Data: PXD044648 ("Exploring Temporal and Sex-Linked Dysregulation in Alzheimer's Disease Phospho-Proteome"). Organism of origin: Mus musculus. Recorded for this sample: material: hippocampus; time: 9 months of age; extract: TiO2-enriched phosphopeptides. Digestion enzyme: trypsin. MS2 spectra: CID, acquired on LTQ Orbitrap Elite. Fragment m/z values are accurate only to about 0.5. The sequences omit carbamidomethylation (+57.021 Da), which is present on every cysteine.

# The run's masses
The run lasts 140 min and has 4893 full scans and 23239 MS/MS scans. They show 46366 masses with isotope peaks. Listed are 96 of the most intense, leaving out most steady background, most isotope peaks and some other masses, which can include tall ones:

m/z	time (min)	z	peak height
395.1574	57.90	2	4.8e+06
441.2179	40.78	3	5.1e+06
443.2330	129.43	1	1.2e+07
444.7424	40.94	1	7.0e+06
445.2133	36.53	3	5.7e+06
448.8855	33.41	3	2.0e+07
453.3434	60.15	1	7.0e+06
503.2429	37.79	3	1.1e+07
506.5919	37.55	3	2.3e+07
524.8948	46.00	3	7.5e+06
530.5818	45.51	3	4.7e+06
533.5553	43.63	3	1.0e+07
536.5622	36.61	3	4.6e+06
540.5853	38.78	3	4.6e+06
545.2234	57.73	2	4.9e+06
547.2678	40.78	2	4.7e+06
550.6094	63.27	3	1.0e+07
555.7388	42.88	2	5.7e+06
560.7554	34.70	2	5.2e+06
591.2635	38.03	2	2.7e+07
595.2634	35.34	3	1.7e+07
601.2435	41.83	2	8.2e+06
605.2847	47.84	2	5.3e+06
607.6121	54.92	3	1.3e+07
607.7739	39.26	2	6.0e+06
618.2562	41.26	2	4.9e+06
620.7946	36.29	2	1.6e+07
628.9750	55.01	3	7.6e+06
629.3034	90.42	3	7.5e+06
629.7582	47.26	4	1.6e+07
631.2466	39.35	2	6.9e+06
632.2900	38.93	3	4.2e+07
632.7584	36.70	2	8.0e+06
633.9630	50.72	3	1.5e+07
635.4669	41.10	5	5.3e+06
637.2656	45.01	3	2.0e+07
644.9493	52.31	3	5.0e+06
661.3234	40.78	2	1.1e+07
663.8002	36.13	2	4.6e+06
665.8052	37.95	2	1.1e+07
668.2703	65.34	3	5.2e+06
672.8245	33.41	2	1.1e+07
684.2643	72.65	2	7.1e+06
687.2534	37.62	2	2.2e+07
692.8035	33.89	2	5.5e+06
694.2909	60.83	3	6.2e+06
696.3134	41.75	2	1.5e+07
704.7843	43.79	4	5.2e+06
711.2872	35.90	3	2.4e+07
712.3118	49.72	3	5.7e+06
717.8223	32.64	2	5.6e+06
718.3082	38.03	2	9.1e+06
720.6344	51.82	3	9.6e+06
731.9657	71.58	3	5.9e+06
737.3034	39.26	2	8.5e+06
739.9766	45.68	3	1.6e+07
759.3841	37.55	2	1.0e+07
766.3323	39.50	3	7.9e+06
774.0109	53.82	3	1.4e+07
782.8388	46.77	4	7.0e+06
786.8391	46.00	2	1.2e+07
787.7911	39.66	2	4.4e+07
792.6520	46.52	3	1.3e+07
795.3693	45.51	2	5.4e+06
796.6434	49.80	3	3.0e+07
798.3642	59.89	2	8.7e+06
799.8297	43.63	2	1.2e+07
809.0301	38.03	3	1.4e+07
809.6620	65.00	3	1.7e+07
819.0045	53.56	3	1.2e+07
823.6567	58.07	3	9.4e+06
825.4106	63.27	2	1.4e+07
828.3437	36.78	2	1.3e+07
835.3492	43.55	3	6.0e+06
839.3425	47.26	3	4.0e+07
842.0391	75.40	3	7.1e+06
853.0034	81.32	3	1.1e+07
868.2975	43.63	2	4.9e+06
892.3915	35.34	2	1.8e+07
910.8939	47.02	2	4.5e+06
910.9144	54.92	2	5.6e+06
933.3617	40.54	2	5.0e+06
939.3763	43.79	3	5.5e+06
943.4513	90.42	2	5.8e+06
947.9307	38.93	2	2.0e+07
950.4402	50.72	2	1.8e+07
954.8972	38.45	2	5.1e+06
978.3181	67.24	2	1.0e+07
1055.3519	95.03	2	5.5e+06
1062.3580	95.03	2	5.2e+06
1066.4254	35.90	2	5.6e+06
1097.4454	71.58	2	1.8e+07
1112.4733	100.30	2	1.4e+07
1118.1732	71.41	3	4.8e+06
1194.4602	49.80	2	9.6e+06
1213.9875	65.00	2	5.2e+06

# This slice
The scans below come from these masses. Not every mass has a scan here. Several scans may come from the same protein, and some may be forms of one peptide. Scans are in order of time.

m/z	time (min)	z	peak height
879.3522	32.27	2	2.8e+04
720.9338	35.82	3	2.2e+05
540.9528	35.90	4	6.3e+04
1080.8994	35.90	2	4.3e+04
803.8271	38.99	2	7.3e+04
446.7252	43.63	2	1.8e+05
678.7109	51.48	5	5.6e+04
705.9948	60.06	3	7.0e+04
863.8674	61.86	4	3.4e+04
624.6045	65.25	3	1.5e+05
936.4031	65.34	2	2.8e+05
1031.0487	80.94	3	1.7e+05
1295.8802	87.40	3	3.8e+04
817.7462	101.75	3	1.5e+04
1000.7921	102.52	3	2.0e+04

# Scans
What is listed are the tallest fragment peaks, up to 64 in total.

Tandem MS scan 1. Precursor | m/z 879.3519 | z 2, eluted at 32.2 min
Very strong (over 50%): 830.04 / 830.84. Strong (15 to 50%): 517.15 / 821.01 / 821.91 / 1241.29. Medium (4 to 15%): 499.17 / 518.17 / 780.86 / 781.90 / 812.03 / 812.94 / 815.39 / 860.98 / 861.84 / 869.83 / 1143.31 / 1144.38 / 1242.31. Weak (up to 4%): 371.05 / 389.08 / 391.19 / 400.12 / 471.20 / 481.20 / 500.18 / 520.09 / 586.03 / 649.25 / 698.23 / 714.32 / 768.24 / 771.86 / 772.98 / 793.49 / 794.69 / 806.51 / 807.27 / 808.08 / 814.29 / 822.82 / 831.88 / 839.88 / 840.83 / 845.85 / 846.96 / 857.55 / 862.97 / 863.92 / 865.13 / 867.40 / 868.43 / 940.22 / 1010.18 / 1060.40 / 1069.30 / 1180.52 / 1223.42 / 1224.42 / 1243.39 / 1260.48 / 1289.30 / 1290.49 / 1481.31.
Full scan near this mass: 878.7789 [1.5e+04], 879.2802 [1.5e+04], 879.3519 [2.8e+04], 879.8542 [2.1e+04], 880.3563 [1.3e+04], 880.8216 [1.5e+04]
Explained peaks:
400.12 → b4-H3PO4
471.20 → b5-H3PO4
499.17 → y5-H2O
517.15 → y5
518.17 → y5 13C
649.25 → b13-H3PO4++
698.23 → b6
714.32 → b7-H3PO4
812.03 → b7
812.94 → b7 13C
830.04 → p-H3PO4++
1069.30 → b9
1143.31 → b11-H3PO4
1144.38 → b11-H3PO4 13C
1223.42 → b11-H2O
1241.29 → b11
1242.31 → b11 13C
First choice: RS[+79.9663]SSAENQEGDPGTDK
Conf.: low, 45%
Also possible: RSS[+79.9663]SAENQEGDPGTDK, very low, 35%; RSSS[+79.9663]AENQEGDPGTDK, very low, 15%
These differ only in where the modification sits.
Protein: Histone-lysine N-methyltransferase NSD2 (Nsd2, Q8BVE8)

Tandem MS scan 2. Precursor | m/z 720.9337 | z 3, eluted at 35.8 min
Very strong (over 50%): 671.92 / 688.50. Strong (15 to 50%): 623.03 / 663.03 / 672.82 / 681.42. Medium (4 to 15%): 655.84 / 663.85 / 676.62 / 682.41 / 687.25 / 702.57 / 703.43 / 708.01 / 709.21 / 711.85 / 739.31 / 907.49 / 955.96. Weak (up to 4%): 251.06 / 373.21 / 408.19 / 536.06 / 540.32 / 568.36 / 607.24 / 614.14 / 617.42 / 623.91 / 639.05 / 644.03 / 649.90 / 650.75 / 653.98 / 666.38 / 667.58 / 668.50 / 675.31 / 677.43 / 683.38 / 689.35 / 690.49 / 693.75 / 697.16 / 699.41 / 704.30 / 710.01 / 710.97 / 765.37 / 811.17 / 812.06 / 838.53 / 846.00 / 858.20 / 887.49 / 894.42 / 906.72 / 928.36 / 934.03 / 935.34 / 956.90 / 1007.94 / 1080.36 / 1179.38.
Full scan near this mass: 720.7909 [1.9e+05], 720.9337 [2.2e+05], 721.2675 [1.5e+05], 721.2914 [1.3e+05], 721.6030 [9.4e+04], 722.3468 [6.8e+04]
Explained peaks:
251.06 → b2
617.42 → b9++
666.38 → b5
688.50 → p-H3PO4+++
739.31 → y12-H2O++
846.00 → b14-H3PO4++
887.49 → y14++
955.96 → y15++
First choice: LHHYDERS[+79.9663]DGESDS[+79.9663]PEK
Conf.: high, 90%
Also possible: none found
Protein: Amyloid-beta A4 precursor protein-binding family A member 1 (Apba1, B2RUJ5)

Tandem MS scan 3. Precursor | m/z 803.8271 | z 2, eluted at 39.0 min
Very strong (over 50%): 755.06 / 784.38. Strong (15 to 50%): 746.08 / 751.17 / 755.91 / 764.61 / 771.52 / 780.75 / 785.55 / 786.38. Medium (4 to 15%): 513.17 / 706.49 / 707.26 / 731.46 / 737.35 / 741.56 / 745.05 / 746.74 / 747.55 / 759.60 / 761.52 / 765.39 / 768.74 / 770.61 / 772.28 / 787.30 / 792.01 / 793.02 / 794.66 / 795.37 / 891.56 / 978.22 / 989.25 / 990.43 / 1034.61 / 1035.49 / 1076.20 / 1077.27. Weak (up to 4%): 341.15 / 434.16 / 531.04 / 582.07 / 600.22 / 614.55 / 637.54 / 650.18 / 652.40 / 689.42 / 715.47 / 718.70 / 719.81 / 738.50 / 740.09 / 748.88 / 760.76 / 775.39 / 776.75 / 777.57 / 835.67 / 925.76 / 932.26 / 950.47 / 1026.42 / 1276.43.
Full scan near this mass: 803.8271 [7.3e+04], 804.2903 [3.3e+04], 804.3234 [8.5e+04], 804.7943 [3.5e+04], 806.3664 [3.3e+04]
Explained peaks:
434.16 → y4
513.17 → b6-H2O
600.22 → b7-H2O
650.18 → y6
755.06 → p-H3PO4++
794.66 → p-H2O++
932.26 → y8
978.22 → y10-H3PO4
989.25 → y9
990.43 → y9 13C
1026.42 → b11-H2O
1076.20 → y10
1077.27 → y10 13C
1276.43 → y12
First choice: ASATSLSGS[+79.9663]DSETEGK
Conf.: high, 85%
Also possible: ASATSLS[+79.9663]GSDSETEGK, very low, 10%; ASATSLSGSDS[+79.9663]ETEGK, very low, 5%
These differ only in where the modification sits.
Protein: Cap-specific mRNA (nucleoside-2'-O-)-methyltransferase 1 (Cmtr1, Q9DBC3)

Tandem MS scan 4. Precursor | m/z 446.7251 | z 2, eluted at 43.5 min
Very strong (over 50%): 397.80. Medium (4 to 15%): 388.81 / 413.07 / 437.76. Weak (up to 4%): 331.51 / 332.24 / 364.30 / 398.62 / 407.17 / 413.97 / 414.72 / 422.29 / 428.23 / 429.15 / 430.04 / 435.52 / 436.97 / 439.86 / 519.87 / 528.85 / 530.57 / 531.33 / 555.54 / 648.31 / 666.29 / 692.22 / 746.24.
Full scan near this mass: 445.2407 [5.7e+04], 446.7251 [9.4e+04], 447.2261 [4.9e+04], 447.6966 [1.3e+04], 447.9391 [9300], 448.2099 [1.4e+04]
Explained peaks:
388.81 → y3
437.76 → p-H2O++
First choice: EATAMLEK
Conf.: moderate, 70%
Also possible: none found
Protein: Signal-transducing adaptor protein 1 (Stap1, Q9JM90), if the peptide is right

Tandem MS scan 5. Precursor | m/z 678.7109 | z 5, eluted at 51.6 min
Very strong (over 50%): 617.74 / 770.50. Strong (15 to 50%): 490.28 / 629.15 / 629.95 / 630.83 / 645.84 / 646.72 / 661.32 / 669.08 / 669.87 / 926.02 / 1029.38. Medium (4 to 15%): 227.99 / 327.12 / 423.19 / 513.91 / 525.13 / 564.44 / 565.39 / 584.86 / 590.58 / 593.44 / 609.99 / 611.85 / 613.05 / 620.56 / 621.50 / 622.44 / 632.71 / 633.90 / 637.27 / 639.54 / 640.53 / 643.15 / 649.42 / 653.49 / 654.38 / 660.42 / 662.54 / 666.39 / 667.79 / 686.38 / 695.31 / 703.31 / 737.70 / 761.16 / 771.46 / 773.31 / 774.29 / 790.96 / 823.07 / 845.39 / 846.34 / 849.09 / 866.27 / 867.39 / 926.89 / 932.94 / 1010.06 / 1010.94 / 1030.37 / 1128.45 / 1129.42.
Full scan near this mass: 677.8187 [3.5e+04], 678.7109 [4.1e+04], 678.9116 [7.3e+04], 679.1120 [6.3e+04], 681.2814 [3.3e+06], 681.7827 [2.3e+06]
Explained peaks:
327.12 → b4
423.19 → b9++
593.44 → b13++
617.74 → y17+++
629.15 → b14++
643.15 → y7-H2O
660.42 → b7-NH3
661.32 → y7
686.38 → b15++
770.50 → b17++
845.39 → b9
846.34 → b9 13C
849.09 → y25+++
926.02 → y17++
932.94 → b20++
1010.06 → y19++
1029.38 → y10
1030.37 → y10 13C
1128.45 → b12
1129.42 → b12 13C
First choice: ASAPRPPPAPADGADPAPVEES[+79.9663]EARPDGEGSPSK
Conf.: low, 40%
Also possible: ASAPRPPPAPADGADPAPVEESEARPDGEGS[+79.9663]PSK, low, 40%; ASAPRPPPAPADGADPAPVEESEARPDGEGSPS[+79.9663]K, very low, 10%
These differ only in where the modification sits.
Protein: Breakpoint cluster region protein (Bcr, Q6PAJ1)

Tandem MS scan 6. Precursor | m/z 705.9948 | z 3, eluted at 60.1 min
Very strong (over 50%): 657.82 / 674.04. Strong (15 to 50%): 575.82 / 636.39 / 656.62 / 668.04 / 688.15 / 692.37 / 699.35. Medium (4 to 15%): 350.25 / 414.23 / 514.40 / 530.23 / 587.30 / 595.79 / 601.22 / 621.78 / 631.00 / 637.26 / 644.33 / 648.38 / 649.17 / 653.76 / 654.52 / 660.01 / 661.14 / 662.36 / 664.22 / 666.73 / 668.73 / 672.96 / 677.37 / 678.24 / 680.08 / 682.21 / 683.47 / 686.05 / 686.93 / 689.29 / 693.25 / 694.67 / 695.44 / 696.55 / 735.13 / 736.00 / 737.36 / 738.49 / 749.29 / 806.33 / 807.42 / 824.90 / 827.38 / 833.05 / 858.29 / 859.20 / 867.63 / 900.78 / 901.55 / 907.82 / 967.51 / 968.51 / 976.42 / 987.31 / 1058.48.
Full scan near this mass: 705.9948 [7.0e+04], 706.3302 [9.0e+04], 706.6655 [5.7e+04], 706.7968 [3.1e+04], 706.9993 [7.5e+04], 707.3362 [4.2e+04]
Explained peaks:
514.40 → y9++
636.39 → b12-H2O++
668.04 → y12++
699.35 → y6
827.38 → y7
900.78 → y16++
976.42 → b9
First choice: DSLPSDS[+79.9663]PPITVQPQANNR
Conf.: low, 45%
Also possible: DSLPS[+79.9663]DSPPITVQPQANNR, very low, 25%; DS[+79.9663]LPSDSPPITVQPQANNR, very low, 20%
These differ only in where the modification sits.
Protein: Late secretory pathway protein AVL9 homolog (Avl9, Q80U56)

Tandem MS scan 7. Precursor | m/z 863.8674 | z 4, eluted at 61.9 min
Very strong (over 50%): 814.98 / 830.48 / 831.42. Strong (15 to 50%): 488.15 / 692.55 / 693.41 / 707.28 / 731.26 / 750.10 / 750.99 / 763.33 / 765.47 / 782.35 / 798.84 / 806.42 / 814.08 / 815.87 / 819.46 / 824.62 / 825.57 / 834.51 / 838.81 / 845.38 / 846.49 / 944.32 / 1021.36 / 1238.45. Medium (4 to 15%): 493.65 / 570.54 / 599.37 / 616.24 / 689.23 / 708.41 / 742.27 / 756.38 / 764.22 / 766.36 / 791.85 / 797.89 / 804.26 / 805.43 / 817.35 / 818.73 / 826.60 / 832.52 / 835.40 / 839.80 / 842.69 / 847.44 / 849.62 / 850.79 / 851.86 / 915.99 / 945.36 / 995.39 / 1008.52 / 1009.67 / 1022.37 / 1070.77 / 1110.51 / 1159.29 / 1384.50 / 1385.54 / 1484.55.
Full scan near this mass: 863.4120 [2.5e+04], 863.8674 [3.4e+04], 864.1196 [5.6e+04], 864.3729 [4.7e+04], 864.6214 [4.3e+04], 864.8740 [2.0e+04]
Explained peaks:
599.37 → b6
707.28 → y7
708.41 → y7 13C
763.33 → b14++
798.84 → b15++
First choice: LEEGVAS[+79.9663]DEEEAEGAEPGSAPGQEPEAPPPATPQ
Conf.: low, 55%
Also possible: none found
Protein: Myosin-14 (Myh14, Q6URW6), if the peptide is right

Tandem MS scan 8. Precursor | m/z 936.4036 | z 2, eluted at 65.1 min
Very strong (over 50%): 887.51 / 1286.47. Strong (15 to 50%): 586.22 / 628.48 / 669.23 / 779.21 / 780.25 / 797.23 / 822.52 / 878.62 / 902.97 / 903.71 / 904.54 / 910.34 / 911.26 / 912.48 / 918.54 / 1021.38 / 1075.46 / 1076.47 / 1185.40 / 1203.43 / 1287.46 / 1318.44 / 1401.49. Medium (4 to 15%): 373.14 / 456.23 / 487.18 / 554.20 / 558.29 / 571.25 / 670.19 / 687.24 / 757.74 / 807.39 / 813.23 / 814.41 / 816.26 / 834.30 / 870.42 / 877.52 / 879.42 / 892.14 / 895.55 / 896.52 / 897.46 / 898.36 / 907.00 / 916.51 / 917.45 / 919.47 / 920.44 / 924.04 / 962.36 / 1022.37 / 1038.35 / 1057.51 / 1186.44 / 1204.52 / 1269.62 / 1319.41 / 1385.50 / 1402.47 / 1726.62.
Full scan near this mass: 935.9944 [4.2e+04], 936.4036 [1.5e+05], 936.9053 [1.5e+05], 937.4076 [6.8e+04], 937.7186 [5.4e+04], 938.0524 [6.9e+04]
Explained peaks:
373.14 → y3
456.23 → y4-H3PO4
487.18 → b4
554.20 → y4
558.29 → a5
571.25 → y5-H3PO4
586.22 → b5
669.23 → y5 or b6-H2O
687.24 → b6
757.74 → y12++
779.21 → y6-H2O
780.25 → y6-NH3
797.23 → y6
813.23 → y13-H2O++
816.26 → b7-H2O
822.52 → y13++
834.30 → b7
887.51 → p-H3PO4++
910.34 → y7
911.26 → y7 13C
962.36 → b8
1021.38 → y8-NH3
1022.37 → y8-NH3 13C
1038.35 → y8
1057.51 → b9-H2O
1075.46 → b9
1076.47 → b9 13C
1185.40 → y9
1203.43 → b10
1204.52 → b10 13C
1286.47 → y10
1287.46 → y10 13C
1318.44 → b11
1319.41 → b11 13C
1385.50 → y11
1401.49 → b12-H3PO4
1402.47 → b12-H3PO4 13C
First choice: DLEEVTM[+15.9949]QLQDT[+79.9663]PEK
Conf.: very high, 99%
Also possible: none found
Protein: Gamma-aminobutyric acid type B receptor subunit 2 (Gabbr2, Q80T41)

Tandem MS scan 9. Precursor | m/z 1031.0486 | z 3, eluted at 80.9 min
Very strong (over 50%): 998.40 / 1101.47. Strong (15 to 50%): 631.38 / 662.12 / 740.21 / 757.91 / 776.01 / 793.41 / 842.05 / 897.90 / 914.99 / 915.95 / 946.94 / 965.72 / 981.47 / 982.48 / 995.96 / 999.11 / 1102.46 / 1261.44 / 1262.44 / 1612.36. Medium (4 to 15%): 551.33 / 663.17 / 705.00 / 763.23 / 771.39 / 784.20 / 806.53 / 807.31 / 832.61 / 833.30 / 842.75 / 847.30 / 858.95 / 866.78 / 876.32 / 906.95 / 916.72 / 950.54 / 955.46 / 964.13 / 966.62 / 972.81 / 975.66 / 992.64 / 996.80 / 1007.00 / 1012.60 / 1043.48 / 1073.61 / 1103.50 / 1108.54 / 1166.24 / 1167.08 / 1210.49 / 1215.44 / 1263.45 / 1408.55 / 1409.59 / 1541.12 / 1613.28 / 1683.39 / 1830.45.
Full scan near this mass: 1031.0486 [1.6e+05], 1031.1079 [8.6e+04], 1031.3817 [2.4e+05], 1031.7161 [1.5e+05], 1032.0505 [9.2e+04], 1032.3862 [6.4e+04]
Explained peaks:
551.33 → y10++
631.38 → y11++
705.00 → y12++
740.21 → y13++
757.91 → b13-H3PO4++
763.23 → y7
771.39 → b12++
776.01 → y14++ or b7-H3PO4
793.41 → b14-H3PO4++
806.53 → b13++
832.61 → y15++
833.30 → b14-H2O++
842.05 → b14++
866.78 → b15-H3PO4++
876.32 → y8
906.95 → b15-H2O++
915.95 → b15++
946.94 → b16-H3PO4++
995.96 → b16++
998.40 → p-H3PO4+++
1101.47 → y10
1102.46 → y10 13C
1108.54 → b18++
1261.44 → y11
1262.44 → y11 13C
1408.55 → y12
1409.59 → y12 13C
1541.12 → b12
1612.36 → b13
1613.28 → b13 13C
1683.39 → b14
1830.45 → b15
First choice: ATDS[+79.9663]HS[+79.9663]DS[+79.9663]EEELAAFCPQLDDSTVAR
Conf.: very low, 30%
Also possible: AT[+79.9663]DS[+79.9663]HSDS[+79.9663]EEELAAFCPQLDDSTVAR, very low, 30%; AT[+79.9663]DSHS[+79.9663]DS[+79.9663]EEELAAFCPQLDDSTVAR, very low, 15%; AT[+79.9663]DS[+79.9663]HS[+79.9663]DSEEELAAFCPQLDDSTVAR, very low, 15%
These differ only in where the modification sits.
Protein: Reticulophagy regulator 3 (Retreg3, Q9CQV4)

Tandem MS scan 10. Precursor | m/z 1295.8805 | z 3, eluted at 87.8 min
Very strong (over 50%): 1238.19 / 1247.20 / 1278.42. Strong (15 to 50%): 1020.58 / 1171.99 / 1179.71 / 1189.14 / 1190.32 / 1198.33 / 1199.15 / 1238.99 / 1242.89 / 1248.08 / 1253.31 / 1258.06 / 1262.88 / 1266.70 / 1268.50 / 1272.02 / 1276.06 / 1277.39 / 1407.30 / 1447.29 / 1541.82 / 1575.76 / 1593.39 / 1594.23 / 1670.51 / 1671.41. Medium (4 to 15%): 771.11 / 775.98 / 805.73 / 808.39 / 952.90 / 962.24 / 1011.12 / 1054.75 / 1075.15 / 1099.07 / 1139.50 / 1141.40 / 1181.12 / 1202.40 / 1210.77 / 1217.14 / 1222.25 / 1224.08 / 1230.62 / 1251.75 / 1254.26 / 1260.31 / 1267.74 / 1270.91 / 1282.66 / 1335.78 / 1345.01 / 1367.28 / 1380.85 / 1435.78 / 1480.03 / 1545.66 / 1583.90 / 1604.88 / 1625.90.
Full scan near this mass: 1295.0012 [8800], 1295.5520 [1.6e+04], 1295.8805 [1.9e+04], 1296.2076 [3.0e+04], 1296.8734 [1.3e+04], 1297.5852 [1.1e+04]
Explained peaks:
808.39 → y14++
1020.58 → y9
1141.40 → y20++
1199.15 → y21++
1278.42 → y23++
1583.90 → y30-H3PO4++ or b30++
First choice: SMSEDAGPQESNPSADDFTSESTS[+79.9663]DVLNTSLETVTR via the M+1 peak
Conf.: very low, 25%
Also possible: S[+79.9663]MSEDAGPQESNPSADDFTSESTSDVLNTSLETVTR via the M+1 peak, very low, 10%; SMSEDAGPQESNPSADDFTSEST[+79.9663]SDVLNTSLETVTR via the M+1 peak, very low, 10%; SMSEDAGPQESNPSADDFTSES[+79.9663]TSDVLNTSLETVTR via the M+1 peak, very low, 5%
These differ only in where the modification sits.
Protein: Late secretory pathway protein AVL9 homolog (Avl9, Q80U56), if the peptide is right

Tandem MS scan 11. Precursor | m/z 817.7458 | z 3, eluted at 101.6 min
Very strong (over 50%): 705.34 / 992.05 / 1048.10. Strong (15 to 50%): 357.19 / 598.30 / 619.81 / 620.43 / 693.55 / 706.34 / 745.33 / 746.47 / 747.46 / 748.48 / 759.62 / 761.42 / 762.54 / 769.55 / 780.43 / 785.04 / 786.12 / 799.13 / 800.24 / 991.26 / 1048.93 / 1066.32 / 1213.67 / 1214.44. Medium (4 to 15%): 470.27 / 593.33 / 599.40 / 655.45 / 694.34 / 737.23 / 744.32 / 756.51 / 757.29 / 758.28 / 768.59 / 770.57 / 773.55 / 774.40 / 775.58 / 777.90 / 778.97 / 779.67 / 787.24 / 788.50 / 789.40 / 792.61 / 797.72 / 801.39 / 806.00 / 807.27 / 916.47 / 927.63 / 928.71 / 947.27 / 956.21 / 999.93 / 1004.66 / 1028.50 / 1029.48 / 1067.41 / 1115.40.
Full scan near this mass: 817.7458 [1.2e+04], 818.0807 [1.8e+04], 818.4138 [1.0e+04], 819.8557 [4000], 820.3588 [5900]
Explained peaks:
357.19 → y3
470.27 → y4
598.30 → y6
599.40 → y6 13C
619.81 → y12++
693.55 → y13++
785.04 → p-H3PO4+++
927.63 → b16++
956.21 → b17++
1028.50 → y10
1048.10 → b19++
1066.32 → b9
1067.41 → b9 13C
1115.40 → b10-H3PO4
First choice: VIST[+79.9663]PPT[+79.9663]PIFPISDDIGAIPIK
Conf.: low, 40%
Also possible: VIS[+79.9663]T[+79.9663]PPTPIFPISDDIGAIPIK, very low, 25%; VIS[+79.9663]TPPT[+79.9663]PIFPISDDIGAIPIK, very low, 25%
These differ only in where the modification sits.
Protein: Receptor-type tyrosine-protein phosphatase zeta (Ptprz1, B9EKR1)

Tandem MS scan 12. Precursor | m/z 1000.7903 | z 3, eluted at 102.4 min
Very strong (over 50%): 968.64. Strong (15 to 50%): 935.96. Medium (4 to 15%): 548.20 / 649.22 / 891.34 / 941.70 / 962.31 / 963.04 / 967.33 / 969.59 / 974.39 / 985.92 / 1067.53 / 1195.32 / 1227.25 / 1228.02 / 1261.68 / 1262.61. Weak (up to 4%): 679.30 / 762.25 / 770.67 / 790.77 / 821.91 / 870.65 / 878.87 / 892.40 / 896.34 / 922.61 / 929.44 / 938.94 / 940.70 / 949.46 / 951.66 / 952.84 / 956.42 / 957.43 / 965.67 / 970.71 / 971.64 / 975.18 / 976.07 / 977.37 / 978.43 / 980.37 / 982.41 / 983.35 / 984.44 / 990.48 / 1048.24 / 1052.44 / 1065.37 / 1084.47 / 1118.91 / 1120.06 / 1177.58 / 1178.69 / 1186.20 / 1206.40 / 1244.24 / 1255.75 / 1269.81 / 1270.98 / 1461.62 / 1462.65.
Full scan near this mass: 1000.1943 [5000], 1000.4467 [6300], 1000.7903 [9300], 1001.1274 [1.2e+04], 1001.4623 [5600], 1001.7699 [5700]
Explained peaks:
548.20 → y5
649.22 → y6
762.25 → y7
891.34 → y8
896.34 → b9-H3PO4
962.31 → y9
963.04 → b18++
967.33 → b10-H3PO4
1065.37 → b10
1227.25 → b23++
1461.62 → b14
1462.65 → b14 13C
First choice: DSELS[+79.9663]PPTSAPSLVSFDDLAELTGQDTK
Conf.: moderate, 75%
Also possible: DS[+79.9663]ELSPPTSAPSLVSFDDLAELTGQDTK, very low, 15%
These differ only in where the modification sits.
Protein: TNFAIP3-interacting protein 1 (Tnip1, Q9WUU8)

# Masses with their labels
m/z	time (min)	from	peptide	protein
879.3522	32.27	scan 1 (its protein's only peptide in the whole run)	RS[+79.9663]SSAENQEGDPGTDK (site uncertain)	Nsd2 (rests on one peptide)
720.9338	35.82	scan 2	LHHYDERS[+79.9663]DGESDS[+79.9663]PEK	Apba1
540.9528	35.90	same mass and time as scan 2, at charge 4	LHHYDERS[+79.9663]DGESDS[+79.9663]PEK	Apba1
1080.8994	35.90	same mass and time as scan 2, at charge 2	LHHYDERS[+79.9663]DGESDS[+79.9663]PEK	Apba1
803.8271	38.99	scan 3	ASATSLSGS[+79.9663]DSETEGK (site uncertain)	Cmtr1
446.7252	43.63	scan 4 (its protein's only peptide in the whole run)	EATAMLEK (uncertain)	Stap1, if the peptide is right (rests on one peptide)
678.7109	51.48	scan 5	ASAPRPPPAPADGADPAPVEES[+79.9663]EARPDGEGSPSK (site uncertain)	Bcr
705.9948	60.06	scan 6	DSLPSDS[+79.9663]PPITVQPQANNR (site uncertain)	Avl9
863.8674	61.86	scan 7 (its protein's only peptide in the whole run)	LEEGVAS[+79.9663]DEEEAEGAEPGSAPGQEPEAPPPATPQ (uncertain)	Myh14, if the peptide is right (rests on one peptide)
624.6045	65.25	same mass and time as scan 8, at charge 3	DLEEVTM[+15.9949]QLQDT[+79.9663]PEK	Gabbr2
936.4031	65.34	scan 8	DLEEVTM[+15.9949]QLQDT[+79.9663]PEK	Gabbr2
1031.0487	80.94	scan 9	ATDS[+79.9663]HS[+79.9663]DS[+79.9663]EEELAAFCPQLDDSTVAR (site uncertain)	Retreg3
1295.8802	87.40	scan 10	SMSEDAGPQESNPSADDFTSESTS[+79.9663]DVLNTSLETVTR via the M+1 peak (only a guess)	Avl9, if the peptide is right
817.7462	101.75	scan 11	VIST[+79.9663]PPT[+79.9663]PIFPISDDIGAIPIK (site uncertain)	Ptprz1
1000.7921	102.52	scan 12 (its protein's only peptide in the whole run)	DSELS[+79.9663]PPTSAPSLVSFDDLAELTGQDTK (site uncertain)	Tnip1 (rests on one peptide)